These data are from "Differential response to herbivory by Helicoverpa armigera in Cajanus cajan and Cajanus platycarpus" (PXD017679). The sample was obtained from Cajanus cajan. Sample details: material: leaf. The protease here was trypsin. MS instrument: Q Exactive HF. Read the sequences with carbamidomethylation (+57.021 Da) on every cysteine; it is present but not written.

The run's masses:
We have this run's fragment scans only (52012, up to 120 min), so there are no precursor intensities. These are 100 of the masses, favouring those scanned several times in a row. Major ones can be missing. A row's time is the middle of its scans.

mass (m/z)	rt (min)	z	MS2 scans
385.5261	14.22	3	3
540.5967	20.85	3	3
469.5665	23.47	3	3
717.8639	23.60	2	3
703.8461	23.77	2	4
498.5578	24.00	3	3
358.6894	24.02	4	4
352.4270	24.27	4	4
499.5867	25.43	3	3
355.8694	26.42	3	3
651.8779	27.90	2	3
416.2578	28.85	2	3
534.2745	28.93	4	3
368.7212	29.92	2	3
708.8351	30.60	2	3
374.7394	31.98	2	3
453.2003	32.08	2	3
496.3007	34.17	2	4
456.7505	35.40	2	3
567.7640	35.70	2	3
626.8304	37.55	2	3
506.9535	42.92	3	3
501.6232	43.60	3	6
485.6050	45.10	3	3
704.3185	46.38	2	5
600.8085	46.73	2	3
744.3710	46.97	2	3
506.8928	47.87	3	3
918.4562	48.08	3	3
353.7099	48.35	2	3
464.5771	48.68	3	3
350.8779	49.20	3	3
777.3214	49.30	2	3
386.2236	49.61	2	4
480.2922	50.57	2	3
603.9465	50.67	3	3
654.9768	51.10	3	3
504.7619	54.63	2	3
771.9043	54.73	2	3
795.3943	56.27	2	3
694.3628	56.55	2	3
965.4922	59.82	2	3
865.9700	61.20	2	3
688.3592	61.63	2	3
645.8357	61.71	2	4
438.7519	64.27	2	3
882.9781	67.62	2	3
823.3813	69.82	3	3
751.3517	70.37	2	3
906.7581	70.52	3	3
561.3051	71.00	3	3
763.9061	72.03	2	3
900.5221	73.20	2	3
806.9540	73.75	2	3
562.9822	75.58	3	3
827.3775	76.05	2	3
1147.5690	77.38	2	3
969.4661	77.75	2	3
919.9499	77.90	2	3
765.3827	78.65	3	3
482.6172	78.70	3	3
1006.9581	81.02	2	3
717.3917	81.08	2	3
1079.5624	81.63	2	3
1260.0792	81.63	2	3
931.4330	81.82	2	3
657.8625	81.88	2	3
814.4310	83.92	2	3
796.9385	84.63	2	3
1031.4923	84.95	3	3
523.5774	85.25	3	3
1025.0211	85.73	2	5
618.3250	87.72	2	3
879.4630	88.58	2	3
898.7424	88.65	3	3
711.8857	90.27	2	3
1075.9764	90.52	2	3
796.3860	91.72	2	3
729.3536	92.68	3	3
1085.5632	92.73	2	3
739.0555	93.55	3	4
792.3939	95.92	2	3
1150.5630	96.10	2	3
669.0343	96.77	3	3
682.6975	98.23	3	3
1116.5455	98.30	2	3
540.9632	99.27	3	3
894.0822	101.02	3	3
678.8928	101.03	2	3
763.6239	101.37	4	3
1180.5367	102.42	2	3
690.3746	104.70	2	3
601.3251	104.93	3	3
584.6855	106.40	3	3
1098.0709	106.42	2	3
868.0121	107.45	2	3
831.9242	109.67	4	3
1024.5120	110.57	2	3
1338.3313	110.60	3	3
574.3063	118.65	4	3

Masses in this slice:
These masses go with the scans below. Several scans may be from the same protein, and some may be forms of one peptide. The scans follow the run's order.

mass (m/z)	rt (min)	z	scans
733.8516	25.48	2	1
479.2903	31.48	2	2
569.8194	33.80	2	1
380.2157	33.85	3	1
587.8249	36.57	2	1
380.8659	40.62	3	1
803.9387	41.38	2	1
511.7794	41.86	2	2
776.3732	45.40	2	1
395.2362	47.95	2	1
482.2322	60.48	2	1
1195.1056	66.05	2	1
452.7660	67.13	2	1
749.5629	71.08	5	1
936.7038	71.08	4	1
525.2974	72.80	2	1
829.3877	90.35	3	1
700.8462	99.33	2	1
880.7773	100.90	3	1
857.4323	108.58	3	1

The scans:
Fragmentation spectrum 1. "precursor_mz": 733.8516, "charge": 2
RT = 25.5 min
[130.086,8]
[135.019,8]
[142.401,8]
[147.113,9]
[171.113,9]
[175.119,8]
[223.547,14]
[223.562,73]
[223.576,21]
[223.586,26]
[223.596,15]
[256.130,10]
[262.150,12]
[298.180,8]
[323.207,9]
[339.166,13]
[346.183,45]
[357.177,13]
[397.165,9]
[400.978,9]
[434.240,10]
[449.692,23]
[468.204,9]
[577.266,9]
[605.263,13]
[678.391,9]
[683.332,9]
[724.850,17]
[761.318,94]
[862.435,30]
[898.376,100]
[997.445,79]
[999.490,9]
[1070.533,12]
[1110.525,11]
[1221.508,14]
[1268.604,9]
Leading candidate: TPGTIVHGNEDGNR (confidence 99%)
Fragment ions: 898.376 -> y8 | 761.318 -> y7 | 997.445 -> y9 | 346.183 -> y3 | 449.692 -> y8++ | 724.850 -> prec-H2O++ | 357.177 -> b4 | 339.166 -> b4-H2O | 1110.525 -> y10 | 256.130 -> b3 | 683.332 -> y13++ | 1268.604 -> y12 | 171.113 -> a2 | 175.119 -> y1

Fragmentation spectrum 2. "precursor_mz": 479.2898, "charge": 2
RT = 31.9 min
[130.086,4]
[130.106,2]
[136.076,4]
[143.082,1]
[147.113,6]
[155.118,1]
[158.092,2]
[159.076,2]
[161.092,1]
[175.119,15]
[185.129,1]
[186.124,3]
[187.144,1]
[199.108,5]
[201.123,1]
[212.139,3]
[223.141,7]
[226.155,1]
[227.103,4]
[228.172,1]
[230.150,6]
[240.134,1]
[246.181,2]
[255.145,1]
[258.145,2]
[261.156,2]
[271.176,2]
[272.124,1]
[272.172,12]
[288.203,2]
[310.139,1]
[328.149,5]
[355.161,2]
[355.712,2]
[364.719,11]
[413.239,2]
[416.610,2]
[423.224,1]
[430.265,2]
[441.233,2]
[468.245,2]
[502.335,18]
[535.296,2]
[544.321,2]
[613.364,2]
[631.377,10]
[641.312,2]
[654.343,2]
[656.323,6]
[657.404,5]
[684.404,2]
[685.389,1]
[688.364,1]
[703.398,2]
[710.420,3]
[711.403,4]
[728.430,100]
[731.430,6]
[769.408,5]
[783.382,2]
Leading candidate: TKPETILR (confidence 99%)
Fragment ions: 728.430 -> y6 | 502.335 -> y4 | 175.119 -> y1 | 364.719 -> y6++ | 631.377 -> y5 | 230.150 -> b2 | 328.149 -> internal PET | 199.108 -> internal PE-CO | 227.103 -> internal PE | 711.403 -> y6-NH3 | 710.420 -> y6-H2O | 212.139 -> b2-H2O | 355.712 -> y6-H2O++ | 288.203 -> y2 | 271.176 -> y2-NH3 | 441.233 -> internal PETI | 158.092 -> y1-NH3 | 613.364 -> y5-H2O | 310.139 -> internal PET-H2O | 226.155 -> internal KP

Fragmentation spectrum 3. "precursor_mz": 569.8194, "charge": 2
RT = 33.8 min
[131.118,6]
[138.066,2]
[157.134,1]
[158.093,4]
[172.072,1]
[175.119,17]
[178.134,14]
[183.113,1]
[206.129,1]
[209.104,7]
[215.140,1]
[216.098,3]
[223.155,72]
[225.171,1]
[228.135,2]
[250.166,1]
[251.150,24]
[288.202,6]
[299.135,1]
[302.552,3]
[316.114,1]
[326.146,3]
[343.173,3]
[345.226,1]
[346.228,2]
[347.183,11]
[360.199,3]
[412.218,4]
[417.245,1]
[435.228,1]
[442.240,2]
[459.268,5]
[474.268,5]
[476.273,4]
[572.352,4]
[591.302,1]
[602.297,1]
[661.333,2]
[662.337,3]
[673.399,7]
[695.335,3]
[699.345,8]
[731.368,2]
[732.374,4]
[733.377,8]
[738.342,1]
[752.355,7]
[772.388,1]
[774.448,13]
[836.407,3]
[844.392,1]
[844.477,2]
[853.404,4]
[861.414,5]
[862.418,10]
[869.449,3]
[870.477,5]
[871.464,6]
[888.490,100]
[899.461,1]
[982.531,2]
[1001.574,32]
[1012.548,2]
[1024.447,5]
Leading candidate: HINTTIVQGR (confidence 99%)
Fragment ions: 888.490 -> y8 | 223.155 -> a2 | 1001.574 -> y9 | 251.150 -> b2 | 175.119 -> y1 | 774.448 -> y7 | 347.183 -> b3-H2O | 673.399 -> y6 | 871.464 -> y8-NH3 | 870.477 -> y8-H2O | 459.268 -> y4 | 158.093 -> y1-NH3 | 572.352 -> y5 | 360.199 -> y3 | 216.098 -> internal NT | 343.173 -> y3-NH3 | 228.135 -> internal IN | 442.240 -> y4-NH3 | 215.140 -> internal TI
Apparently also in the isolation window: NGNTGYDEIR (2+), giving 172.072 -> b2 | 288.202 -> y2 | 417.245 -> y3 | 695.335 -> y5 | 752.355 -> y6 | 853.404 -> y7

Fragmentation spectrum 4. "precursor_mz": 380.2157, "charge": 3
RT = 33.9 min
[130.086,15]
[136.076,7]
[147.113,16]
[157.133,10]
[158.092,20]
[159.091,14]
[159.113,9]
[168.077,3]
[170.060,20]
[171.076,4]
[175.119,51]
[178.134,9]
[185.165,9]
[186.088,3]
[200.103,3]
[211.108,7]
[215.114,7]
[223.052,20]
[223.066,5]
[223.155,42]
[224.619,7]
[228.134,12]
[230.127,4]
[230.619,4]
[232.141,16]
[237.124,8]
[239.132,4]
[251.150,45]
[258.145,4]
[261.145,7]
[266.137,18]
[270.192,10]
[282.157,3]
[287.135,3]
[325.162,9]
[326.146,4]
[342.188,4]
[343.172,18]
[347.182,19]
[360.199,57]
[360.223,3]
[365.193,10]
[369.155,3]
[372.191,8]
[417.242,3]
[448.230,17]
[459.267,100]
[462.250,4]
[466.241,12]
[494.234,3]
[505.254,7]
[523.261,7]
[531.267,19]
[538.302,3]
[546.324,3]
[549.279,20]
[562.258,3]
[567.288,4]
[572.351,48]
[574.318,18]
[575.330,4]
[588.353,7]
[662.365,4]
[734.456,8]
The same neutral mass as scan 3, in a different charge state and at about the same time. Shared peaks include scan 3's b2, y1, y3, y4 and y5.
Leading candidate: HINTTIVQGR (confidence 99%)
Fragment ions: 459.267 -> y4 | 360.199 -> y3 | 175.119 -> y1 | 572.351 -> y5 | 251.150 -> b2 | 223.155 -> a2 | 158.092 -> y1-NH3 | 549.279 -> b5-H2O | 347.182 -> b3-H2O | 343.172 -> y3-NH3 | 448.230 -> b4-H2O | 232.141 -> y2 | 466.241 -> b4 | 228.134 -> internal IN | 365.193 -> b3 | 224.619 -> b4-H2O++ | 215.114 -> y2-NH3 | 567.288 -> b5 | 342.188 -> y3-H2O | 662.365 -> b6-H2O | 186.088 -> internal QG

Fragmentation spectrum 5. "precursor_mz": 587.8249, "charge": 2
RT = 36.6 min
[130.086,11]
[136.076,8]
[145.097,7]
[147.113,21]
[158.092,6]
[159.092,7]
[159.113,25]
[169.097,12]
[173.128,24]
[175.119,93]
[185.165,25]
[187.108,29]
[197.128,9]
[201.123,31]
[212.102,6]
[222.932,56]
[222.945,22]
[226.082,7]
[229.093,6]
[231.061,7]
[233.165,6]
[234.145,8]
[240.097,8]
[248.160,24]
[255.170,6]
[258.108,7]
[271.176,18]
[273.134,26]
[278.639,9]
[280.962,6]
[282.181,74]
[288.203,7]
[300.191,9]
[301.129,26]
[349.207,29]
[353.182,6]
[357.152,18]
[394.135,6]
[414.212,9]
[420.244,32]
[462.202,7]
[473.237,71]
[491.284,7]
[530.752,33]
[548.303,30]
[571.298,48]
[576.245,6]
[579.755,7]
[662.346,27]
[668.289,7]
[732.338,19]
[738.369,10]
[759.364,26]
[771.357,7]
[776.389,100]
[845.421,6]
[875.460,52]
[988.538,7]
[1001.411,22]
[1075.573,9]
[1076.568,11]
Leading candidate: VSLVNNGAATTK (confidence 99%)
Fragment ions: 776.389 -> y8 | 282.181 -> b3-H2O | 875.460 -> y9 | 420.244 -> y4 | 201.123 -> internal SL | 548.303 -> y6 | 349.207 -> y3 | 187.108 -> b2 | 662.346 -> y7 | 759.364 -> y8-NH3 | 159.113 -> a2 | 248.160 -> y2 | 173.128 -> internal SL-CO | 147.113 -> y1 | 357.152 -> internal NNGA | 169.097 -> b2-H2O | 1076.568 -> y11 iso1 | 130.086 -> y1-NH3 | 300.191 -> b3 | 1075.573 -> y11 | 491.284 -> y5 | 988.538 -> y10 | 229.093 -> internal NN

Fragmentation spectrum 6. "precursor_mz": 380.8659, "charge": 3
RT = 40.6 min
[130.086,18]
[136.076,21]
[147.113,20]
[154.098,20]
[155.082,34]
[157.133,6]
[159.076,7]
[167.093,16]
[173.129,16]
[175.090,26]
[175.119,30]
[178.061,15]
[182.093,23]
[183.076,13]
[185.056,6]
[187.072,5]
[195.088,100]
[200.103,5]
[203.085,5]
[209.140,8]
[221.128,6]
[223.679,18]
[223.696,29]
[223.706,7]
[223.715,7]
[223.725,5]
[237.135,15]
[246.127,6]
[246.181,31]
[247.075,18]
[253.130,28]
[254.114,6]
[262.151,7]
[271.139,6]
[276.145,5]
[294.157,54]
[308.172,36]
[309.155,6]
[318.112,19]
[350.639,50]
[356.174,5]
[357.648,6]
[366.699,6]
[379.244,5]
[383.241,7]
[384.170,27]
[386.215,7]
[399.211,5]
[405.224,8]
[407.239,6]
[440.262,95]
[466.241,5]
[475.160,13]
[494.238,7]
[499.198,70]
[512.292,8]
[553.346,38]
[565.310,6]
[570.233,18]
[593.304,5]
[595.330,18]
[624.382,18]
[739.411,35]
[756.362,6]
Leading candidate: unassigned

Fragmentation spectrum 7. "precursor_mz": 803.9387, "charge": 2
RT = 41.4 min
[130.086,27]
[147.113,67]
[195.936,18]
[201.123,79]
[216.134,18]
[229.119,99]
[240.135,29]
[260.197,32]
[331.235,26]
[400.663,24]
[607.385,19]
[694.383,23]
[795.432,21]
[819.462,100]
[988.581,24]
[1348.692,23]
Leading candidate: VEESSKKPDYLAIK (confidence 90%)
Fragment ions: 819.462 -> y7 | 229.119 -> b2 | 201.123 -> a2 | 147.113 -> y1 | 260.197 -> y2 | 130.086 -> y1-NH3 | 331.235 -> y3 | 795.432 -> prec-NH3++ | 607.385 -> y5 | 216.134 -> internal SK

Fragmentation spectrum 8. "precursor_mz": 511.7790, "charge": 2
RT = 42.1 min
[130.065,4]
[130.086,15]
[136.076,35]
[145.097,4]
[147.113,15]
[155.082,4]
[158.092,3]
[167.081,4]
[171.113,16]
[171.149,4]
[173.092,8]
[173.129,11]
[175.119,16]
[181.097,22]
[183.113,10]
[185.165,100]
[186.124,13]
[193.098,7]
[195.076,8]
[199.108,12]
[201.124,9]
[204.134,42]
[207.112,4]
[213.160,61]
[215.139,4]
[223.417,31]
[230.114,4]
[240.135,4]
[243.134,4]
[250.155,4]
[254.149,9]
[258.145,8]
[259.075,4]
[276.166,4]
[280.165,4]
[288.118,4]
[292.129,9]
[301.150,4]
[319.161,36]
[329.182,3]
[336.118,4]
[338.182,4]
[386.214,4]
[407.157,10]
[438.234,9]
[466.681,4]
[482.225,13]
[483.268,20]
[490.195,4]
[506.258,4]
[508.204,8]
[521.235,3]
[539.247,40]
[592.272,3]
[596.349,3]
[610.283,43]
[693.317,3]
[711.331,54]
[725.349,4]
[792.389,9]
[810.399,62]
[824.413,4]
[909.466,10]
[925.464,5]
Leading candidate: IVVTAGYDGK (confidence 99%)
Fragment ions: 185.165 -> a2 | 810.399 -> y8 | 213.160 -> b2 | 711.331 -> y7 | 610.283 -> y6 | 204.134 -> y2 | 539.247 -> y5 | 319.161 -> y3 | 136.076 -> imm(Y) | 147.113 -> y1 | 130.086 -> y1-NH3 | 482.225 -> y4 | 186.124 -> y2-H2O | 173.129 -> internal VT-CO | 183.113 -> internal VT-H2O | 407.157 -> internal AGYD | 909.466 -> y9 | 292.129 -> internal AGY | 201.124 -> internal VT | 792.389 -> y8-H2O | 173.092 -> internal TA | 145.097 -> internal TA-CO | 336.118 -> internal GYD | 155.082 -> internal TA-H2O | 230.114 -> internal TAG | 301.150 -> y3-H2O | 592.272 -> y6-H2O | 693.317 -> y7-H2O | 521.235 -> y5-H2O | 329.182 -> internal VTAG

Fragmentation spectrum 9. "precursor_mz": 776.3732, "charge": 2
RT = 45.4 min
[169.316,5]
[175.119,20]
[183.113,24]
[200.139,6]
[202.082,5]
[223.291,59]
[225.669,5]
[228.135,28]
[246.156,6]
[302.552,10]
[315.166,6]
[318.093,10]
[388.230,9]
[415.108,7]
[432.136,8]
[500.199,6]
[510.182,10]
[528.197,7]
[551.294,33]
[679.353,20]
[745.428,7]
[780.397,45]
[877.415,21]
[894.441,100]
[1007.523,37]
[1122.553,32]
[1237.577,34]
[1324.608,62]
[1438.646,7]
Leading candidate: LNSDDINTQYAAAR (confidence 99%)
Fragment ions: 894.441 -> y8 | 1324.608 -> y12 | 780.397 -> y7 | 1007.523 -> y9 | 1237.577 -> y11 | 551.294 -> y5 | 1122.553 -> y10 | 228.135 -> b2 | 877.415 -> y8-NH3 | 679.353 -> y6 | 175.119 -> y1 | 318.093 -> internal SDD | 388.230 -> y4 | 432.136 -> internal NSDD | 1438.646 -> y13 | 528.197 -> b5-NH3 | 200.139 -> a2 | 315.166 -> b3 | 246.156 -> y2 | 202.082 -> internal NS

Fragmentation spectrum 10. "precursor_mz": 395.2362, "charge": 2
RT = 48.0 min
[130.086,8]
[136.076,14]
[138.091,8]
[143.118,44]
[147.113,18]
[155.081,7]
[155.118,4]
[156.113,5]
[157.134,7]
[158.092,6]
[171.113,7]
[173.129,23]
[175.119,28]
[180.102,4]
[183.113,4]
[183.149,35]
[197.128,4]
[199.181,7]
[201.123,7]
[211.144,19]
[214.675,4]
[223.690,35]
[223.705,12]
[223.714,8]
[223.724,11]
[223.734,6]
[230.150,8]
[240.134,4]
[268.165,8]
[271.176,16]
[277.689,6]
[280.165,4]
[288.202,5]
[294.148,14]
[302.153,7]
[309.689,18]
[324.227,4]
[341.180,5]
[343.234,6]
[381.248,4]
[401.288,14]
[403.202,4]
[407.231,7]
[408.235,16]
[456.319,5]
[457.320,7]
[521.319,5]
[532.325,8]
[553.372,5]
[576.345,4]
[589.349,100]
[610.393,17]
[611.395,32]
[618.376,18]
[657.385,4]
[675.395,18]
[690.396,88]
Leading candidate: VTGMILR (confidence 99%)
Fragment ions: 589.349 -> y5 | 690.396 -> y6 | 175.119 -> y1 | 173.129 -> a2 | 271.176 -> y2-NH3 | 401.288 -> y3 | 532.325 -> y4 | 230.150 -> a3 | 302.153 -> internal GMI | 201.123 -> b2 | 158.092 -> y1-NH3 | 288.202 -> y2 | 183.113 -> b2-H2O | 403.202 -> internal TGMI | 240.134 -> b3-H2O

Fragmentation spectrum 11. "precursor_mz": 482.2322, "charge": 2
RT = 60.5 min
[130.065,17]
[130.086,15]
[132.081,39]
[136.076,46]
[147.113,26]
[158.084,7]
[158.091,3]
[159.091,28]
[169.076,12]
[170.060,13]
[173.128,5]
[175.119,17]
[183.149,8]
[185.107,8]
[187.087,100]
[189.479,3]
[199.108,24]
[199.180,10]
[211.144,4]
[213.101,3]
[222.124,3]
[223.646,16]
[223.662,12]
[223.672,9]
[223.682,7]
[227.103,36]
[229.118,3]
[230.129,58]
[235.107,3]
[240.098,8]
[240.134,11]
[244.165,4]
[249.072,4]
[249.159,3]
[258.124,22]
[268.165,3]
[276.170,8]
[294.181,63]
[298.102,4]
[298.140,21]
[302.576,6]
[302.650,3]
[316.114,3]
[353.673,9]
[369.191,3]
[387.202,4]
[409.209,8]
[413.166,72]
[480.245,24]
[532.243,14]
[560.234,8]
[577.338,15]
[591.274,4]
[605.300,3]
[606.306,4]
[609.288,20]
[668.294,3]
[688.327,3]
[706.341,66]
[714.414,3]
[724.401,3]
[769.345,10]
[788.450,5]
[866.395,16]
Leading candidate: AWPEADFK (confidence 99%)
Fragment ions: 413.166 -> internal PEAD | 706.341 -> y6 | 294.181 -> y2 | 230.129 -> a2 | 159.091 -> imm(W) | 147.113 -> y1 | 480.245 -> y4 | 258.124 -> b2 | 298.140 -> internal PEA | 609.288 -> y5 | 130.086 -> y1-NH3 | 353.673 -> y6++ | 560.234 -> internal PEADF | 276.170 -> y2-H2O | 409.209 -> y3 | 298.102 -> internal EAD-H2O | 591.274 -> y5-H2O | 316.114 -> internal EAD | 688.327 -> y6-H2O

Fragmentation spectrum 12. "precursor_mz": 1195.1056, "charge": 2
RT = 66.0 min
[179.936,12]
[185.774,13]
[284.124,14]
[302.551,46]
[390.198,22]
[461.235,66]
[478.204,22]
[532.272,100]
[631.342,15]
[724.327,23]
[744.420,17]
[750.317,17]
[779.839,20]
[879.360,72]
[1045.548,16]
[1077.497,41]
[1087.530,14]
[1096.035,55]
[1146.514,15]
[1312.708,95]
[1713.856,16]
Leading candidate: VVPDAGHSANEPGITAELVAANEK (confidence 90%)
Fragment ions: 532.272 -> y5 | 1312.708 -> y13 | 461.235 -> y4 | 1096.035 -> y22++ | 1077.497 -> b11 | 478.204 -> internal PDAGH | 390.198 -> y3 | 744.420 -> y7 | 1045.548 -> y10 | 1713.856 -> y17 | 631.342 -> y6 | 1087.530 -> y22-NH3++ | 284.124 -> internal PDA

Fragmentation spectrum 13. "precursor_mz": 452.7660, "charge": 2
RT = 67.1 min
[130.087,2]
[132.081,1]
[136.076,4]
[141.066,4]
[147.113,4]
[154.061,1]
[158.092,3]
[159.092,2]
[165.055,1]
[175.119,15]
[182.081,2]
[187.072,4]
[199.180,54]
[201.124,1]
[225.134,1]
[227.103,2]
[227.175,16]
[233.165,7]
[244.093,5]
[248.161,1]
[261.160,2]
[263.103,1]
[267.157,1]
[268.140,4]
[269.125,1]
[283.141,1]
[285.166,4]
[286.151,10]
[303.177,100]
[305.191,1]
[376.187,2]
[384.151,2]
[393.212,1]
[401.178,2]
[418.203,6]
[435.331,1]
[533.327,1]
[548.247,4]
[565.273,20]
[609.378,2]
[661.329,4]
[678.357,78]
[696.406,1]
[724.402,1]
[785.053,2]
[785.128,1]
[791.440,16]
Leading candidate: IILFDQR (confidence 99%)
Fragment ions: 303.177 -> y2 | 678.357 -> y5 | 199.180 -> a2 | 565.273 -> y4 | 791.440 -> y6 | 227.175 -> b2 | 175.119 -> y1 | 286.151 -> y2-NH3 | 233.165 -> internal LF-CO | 418.203 -> y3 | 244.093 -> internal DQ | 285.166 -> y2-H2O | 548.247 -> y4-NH3 | 661.329 -> y5-NH3 | 158.092 -> y1-NH3 | 401.178 -> y3-NH3 | 261.160 -> internal LF | 376.187 -> internal LFD | 263.103 -> internal FD | 283.141 -> y4++

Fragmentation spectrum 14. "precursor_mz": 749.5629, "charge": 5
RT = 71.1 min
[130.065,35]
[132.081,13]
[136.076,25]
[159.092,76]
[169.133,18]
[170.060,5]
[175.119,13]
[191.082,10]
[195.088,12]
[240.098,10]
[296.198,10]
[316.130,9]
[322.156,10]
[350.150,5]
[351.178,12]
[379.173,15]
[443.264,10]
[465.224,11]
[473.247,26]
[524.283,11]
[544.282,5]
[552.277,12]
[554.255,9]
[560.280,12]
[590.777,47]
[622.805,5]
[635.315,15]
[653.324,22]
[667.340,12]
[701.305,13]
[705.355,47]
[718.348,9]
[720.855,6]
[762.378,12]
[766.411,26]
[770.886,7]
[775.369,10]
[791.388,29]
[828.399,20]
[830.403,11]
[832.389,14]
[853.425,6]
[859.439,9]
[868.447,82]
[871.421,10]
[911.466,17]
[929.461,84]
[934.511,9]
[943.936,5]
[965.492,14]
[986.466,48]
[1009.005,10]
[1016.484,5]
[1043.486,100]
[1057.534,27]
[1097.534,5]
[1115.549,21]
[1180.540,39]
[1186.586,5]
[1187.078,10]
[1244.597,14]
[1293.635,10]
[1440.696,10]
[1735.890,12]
Leading candidate: VSDLHTIYWEQSGNPSGHPVVFIHGGPGGGTSPSNR (confidence 99%)
Fragment ions: 1043.486 -> y12 | 868.447 -> y18++ | 159.092 -> imm(W) | 986.466 -> y11 | 590.777 -> y13++ | 705.355 -> y22+++ | 1180.540 -> y13 | 791.388 -> y25+++ | 1057.534 -> y22++ | 473.247 -> y4 | 766.411 -> b7 | 136.076 -> imm(Y) | 653.324 -> b6 | 1115.549 -> b9 | 911.466 -> b8-H2O | 635.315 -> b6-H2O | 379.173 -> internal PSGH | 832.389 -> y9 | 1244.597 -> b10 | 965.492 -> y20++ | 175.119 -> y1 | 552.277 -> b5 | 1735.890 -> y18 | 560.280 -> y5 | 762.378 -> y24+++ | 195.088 -> internal GH | 465.224 -> y10++ | 524.283 -> a5 | 1293.635 -> y14 | 1440.696 -> y15 | 296.198 -> internal PVV | 775.369 -> y8 | 322.156 -> internal YW-CO | 443.264 -> internal PVVF | 1009.005 -> y21++ | 1187.078 -> y25++ iso1 | 859.439 -> y18-H2O++ | 316.130 -> internal WE | 718.348 -> y7 | 720.855 -> y15++ | 350.150 -> internal YW | 1097.534 -> b9-H2O | 622.805 -> b10++ | 1186.586 -> y25++

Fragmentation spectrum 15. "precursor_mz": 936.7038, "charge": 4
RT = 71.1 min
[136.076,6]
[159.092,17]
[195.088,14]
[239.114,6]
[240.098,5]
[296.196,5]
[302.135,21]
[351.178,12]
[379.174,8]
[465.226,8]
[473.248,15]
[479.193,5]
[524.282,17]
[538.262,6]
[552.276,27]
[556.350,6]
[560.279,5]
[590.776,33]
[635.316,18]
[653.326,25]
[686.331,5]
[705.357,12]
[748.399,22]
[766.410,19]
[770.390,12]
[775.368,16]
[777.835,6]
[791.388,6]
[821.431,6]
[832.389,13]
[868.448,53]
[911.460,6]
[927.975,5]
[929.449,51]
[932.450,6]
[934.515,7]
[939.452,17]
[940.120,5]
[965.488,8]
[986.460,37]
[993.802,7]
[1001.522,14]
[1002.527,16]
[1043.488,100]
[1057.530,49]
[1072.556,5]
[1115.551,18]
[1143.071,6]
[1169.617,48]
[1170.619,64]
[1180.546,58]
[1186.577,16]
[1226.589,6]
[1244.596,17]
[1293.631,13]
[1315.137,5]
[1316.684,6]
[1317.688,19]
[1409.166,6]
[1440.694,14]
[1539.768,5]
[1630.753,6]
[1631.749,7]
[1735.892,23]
Same neutral mass as scan 14, at another charge and at about the same time. Recurring here: scan 14's y15, y18, y18++, y20++, y22++, y22+++, y25++ and y25+++.
Leading candidate: VSDLHTIYWEQSGNPSGHPVVFIHGGPGGGTSPSNR (confidence 99%)
Fragment ions: 1043.488 -> y12 | 1180.546 -> y13 | 868.448 -> y18++ | 929.449 -> y10 | 1057.530 -> y22++ | 986.460 -> y11 | 590.776 -> y13++ | 552.276 -> b5 | 653.326 -> b6 | 1735.892 -> y18 | 748.399 -> b7-H2O | 302.135 -> b3 | 766.410 -> b7 | 635.316 -> b6-H2O | 1115.551 -> b9 | 524.282 -> a5 | 1244.596 -> b10 | 159.092 -> imm(W) | 775.368 -> y8 | 1186.577 -> y25++ | 473.248 -> y4 | 1440.694 -> y15 | 195.088 -> internal GH | 1293.631 -> y14 | 832.389 -> y9 | 770.390 -> y16++ | 705.357 -> y22+++ | 465.226 -> y10++ | 965.488 -> y20++ | 379.174 -> internal PSGH | 1631.749 -> b14 iso1 | 136.076 -> imm(Y) | 1226.589 -> b10-H2O | 911.460 -> b8-H2O | 791.388 -> y25+++ | 1630.753 -> b14 | 556.350 -> internal PVVFI | 239.114 -> internal HT | 932.450 -> prec-NH3++++ | 1143.071 -> y24++ | 296.196 -> internal PVV | 1315.137 -> y27++ | 927.975 -> y19-H2O++ | 479.193 -> internal YWE | 560.279 -> y5 | 1539.768 -> y16

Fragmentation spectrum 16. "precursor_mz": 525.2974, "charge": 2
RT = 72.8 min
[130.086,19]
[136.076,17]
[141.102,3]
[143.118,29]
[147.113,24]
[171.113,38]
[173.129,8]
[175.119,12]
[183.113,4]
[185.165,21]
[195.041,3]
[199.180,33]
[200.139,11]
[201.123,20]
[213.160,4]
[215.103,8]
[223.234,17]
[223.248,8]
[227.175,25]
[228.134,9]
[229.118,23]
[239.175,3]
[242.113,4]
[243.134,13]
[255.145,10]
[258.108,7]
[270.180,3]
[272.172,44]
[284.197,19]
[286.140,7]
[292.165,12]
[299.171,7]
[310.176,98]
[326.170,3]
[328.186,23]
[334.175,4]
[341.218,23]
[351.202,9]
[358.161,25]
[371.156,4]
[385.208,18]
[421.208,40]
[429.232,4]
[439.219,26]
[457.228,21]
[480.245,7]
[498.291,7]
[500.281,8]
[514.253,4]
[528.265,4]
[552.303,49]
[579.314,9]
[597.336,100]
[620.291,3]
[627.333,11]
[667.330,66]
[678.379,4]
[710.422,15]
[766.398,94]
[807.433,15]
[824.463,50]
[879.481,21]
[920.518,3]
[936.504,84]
Leading candidate: LGIVDIEYK (confidence 99%)
Fragment ions: 310.176 -> y2 | 766.398 -> y6 | 936.504 -> y8 | 667.330 -> y5 | 552.303 -> y4 | 421.208 -> y3-H2O | 171.113 -> b2 | 143.118 -> a2 | 439.219 -> y3 | 358.161 -> internal DIE | 147.113 -> y1 | 328.186 -> internal IVD | 229.118 -> internal DI | 185.165 -> internal IV-CO | 879.481 -> y7 | 457.228 -> internal VDIE | 201.123 -> internal DI-CO | 284.197 -> b3 | 130.086 -> y1-NH3 | 385.208 -> internal GIVD | 136.076 -> imm(Y) | 243.134 -> internal IE | 292.165 -> y2-H2O | 215.103 -> internal VD | 498.291 -> b5 | 213.160 -> internal IV | 270.180 -> internal GIV
Apparently also in the isolation window: LLNLPVEPR (2+), giving 175.119 -> y1 | 227.175 -> b2 | 272.172 -> y2 | 341.218 -> b3 | 500.281 -> y4 | 597.336 -> y5 | 710.422 -> y6 | 824.463 -> y7

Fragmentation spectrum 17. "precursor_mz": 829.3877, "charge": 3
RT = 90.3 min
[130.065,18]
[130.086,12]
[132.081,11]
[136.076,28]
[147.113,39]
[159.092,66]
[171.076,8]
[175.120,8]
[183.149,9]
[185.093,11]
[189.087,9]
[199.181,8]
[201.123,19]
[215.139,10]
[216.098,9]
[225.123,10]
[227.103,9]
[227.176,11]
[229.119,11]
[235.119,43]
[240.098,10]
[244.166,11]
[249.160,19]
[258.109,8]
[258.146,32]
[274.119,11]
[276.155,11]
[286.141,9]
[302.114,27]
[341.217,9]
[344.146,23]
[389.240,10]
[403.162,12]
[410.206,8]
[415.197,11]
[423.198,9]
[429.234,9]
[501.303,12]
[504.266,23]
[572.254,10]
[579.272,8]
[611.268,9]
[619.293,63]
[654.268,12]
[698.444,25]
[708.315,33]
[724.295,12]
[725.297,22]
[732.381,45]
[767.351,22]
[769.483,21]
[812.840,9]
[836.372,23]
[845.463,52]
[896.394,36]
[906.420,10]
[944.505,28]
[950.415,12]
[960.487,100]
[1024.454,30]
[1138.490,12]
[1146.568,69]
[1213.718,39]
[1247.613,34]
Leading candidate: STPHACLEQNTTWDLIDDIEK (confidence 99%)
Fragment ions: 960.487 -> y8 | 1146.568 -> y9 | 159.092 -> imm(W) | 619.293 -> y5 | 845.463 -> y7 | 732.381 -> y6 | 235.119 -> internal PH | 147.113 -> y1 | 896.394 -> b8 | 1247.613 -> y10 | 708.315 -> internal PHACLE | 258.146 -> a3 | 1024.454 -> b9 | 302.114 -> internal WD | 504.266 -> y4 | 344.146 -> internal IDD | 767.351 -> b7 | 201.123 -> internal DL-CO | 403.162 -> internal CLE | 654.268 -> b6 | 1138.490 -> b10 | 130.086 -> y1-NH3 | 415.197 -> internal WDL | 274.119 -> internal WD-CO | 229.119 -> internal DL | 227.176 -> internal LI | 276.155 -> y2 | 389.240 -> y3 | 240.098 -> internal EQ-H2O | 216.098 -> internal NT | 189.087 -> b2 | 286.141 -> b3 | 423.198 -> b4 | 812.840 -> b14-NH3++ | 611.268 -> b11-H2O++ | 579.272 -> internal PHACL | 171.076 -> b2-H2O | 258.109 -> internal EQ | 199.181 -> internal LI-CO

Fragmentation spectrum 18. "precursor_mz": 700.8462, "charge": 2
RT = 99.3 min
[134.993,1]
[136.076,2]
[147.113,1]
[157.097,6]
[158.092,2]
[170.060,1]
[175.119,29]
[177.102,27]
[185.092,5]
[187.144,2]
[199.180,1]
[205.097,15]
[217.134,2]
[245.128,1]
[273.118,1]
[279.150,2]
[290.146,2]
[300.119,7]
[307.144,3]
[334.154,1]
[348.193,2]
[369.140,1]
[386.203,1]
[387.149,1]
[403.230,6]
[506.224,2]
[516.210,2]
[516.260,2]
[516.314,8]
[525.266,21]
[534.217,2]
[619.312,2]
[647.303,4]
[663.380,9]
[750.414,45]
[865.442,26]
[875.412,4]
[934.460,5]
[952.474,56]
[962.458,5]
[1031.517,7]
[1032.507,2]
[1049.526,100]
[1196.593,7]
Leading candidate: GFFPSDSFLLDR (confidence 99%)
Fragment ions: 1049.526 -> y9 | 952.474 -> y8 | 750.414 -> y6 | 175.119 -> y1 | 177.102 -> a2 | 865.442 -> y7 | 525.266 -> y9++ | 205.097 -> b2 | 663.380 -> y5 | 516.314 -> y4 | 1196.593 -> y10 | 300.119 -> internal PSD | 1031.517 -> y9-H2O | 403.230 -> y3 | 157.097 -> internal PS-CO | 934.460 -> y8-H2O | 185.092 -> internal PS | 647.303 -> internal PSDSFL | 290.146 -> y2 | 516.260 -> y9-H2O++ | 1032.507 -> y9-NH3 | 534.217 -> internal PSDSF | 217.134 -> internal FP-CO | 348.193 -> internal SFL | 158.092 -> y1-NH3 | 387.149 -> internal PSDS | 334.154 -> b3-H2O | 245.128 -> internal FP | 386.203 -> y3-NH3 | 273.118 -> y2-NH3

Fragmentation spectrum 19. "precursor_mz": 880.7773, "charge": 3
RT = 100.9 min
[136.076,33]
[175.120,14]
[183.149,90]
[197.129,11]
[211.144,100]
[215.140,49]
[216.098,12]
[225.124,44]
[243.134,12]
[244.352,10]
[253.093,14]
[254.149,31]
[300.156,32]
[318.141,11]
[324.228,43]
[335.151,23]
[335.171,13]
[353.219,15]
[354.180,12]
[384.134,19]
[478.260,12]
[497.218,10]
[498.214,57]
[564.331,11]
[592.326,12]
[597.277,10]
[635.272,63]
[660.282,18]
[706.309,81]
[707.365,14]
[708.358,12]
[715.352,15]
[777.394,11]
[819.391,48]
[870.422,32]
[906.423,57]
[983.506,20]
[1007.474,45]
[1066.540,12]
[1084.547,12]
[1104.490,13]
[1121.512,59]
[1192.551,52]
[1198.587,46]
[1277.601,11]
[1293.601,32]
Leading candidate: no peptide assigned

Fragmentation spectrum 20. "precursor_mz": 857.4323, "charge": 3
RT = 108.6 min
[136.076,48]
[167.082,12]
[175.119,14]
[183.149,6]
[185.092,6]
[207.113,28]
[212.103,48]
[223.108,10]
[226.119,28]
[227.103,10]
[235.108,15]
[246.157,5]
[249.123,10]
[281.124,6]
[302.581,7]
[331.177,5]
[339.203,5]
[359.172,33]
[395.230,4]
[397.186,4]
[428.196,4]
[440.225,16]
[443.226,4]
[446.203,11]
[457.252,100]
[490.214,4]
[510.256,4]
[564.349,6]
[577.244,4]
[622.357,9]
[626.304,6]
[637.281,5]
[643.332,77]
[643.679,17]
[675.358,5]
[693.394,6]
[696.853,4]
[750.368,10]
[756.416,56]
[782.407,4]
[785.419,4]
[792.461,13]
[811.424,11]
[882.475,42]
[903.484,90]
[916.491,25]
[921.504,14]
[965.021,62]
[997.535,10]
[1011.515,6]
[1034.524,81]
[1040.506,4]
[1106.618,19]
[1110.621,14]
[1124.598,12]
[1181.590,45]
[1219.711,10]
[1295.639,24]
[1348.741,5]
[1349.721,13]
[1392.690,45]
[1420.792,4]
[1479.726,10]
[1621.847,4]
Leading candidate: EFPELNTNLYPQIEPYGTGFLK (confidence 90%)
Fragment ions: 136.076 -> imm(Y) | 882.475 -> y8 | 1349.721 -> y12 | 1124.598 -> y10 | 249.123 -> a2 | 622.357 -> y6 | 1011.515 -> y9 | 675.358 -> y12++ | 785.419 -> y7 | 1040.506 -> b9-H2O

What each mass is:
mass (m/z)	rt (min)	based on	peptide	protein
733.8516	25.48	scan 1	TPGTIVHGNEDGNR	Outer envelope protein of 80 kDa (A0A151SUN4)
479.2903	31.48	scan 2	TKPETILR	Outer envelope protein of 80 kDa (A0A151SUN4)
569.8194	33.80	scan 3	HINTTIVQGR	Proline iminopeptidase (A0A151S112)
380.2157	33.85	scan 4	HINTTIVQGR	Proline iminopeptidase (A0A151S112)
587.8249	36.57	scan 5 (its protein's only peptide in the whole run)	VSLVNNGAATTK	Ras-related protein ARA-1 (A0A151TDC9) (rests on one peptide)
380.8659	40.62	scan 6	unlabelled	-
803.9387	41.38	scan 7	VEESSKKPDYLAIK	Expansin-like A2 (A0A151TLY1)
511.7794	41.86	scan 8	IVVTAGYDGK	Expansin-like A2 (A0A151TLY1)
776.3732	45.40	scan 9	LNSDDINTQYAAAR	Proline iminopeptidase (A0A151S112)
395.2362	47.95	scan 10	VTGMILR	Proline iminopeptidase (A0A151S112)
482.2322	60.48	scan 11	AWPEADFK	Proline iminopeptidase (A0A151S112)
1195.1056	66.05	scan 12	VVPDAGHSANEPGITAELVAANEK	Proline iminopeptidase (A0A151S112)
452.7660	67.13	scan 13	IILFDQR	Proline iminopeptidase (A0A151S112)
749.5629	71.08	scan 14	VSDLHTIYWEQSGNPSGHPVVFIHGGPGGGTSPSNR	Proline iminopeptidase (A0A151S112)
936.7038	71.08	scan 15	VSDLHTIYWEQSGNPSGHPVVFIHGGPGGGTSPSNR	Proline iminopeptidase (A0A151S112)
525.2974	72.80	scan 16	LGIVDIEYK	Expansin-like A2 (A0A151TLY1)
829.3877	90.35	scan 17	STPHACLEQNTTWDLIDDIEK	Proline iminopeptidase (A0A151S112)
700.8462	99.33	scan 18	GFFPSDSFLLDR	Proline iminopeptidase (A0A151S112)
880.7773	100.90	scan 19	unlabelled	-
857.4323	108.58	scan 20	EFPELNTNLYPQIEPYGTGFLK	Proline iminopeptidase (A0A151S112)

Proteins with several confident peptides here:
- Scans 1 and 2: 2 peptides of Outer envelope protein of 80 kDa (KK1_013891, A0A151SUN4). These scans cover residues 281-288 and 421-434 of its 676 residues.
- Scans 3, 4, 9, 10, 11, 12, 13, 14, 15, 17, 18 and 20: 10 peptides of Proline iminopeptidase (KK1_029851, A0A151S112). These scans cover residues 86-143, 153-159, 164-184, 217-223, 272-285, 357-368, 374-383 and 399-430 of its 440 residues.
- Scans 7, 8 and 16: 3 peptides of Expansin-like A2 (KK1_021691, A0A151TLY1). These scans cover residues 126-134, 149-162 and 210-219 of its 260 residues.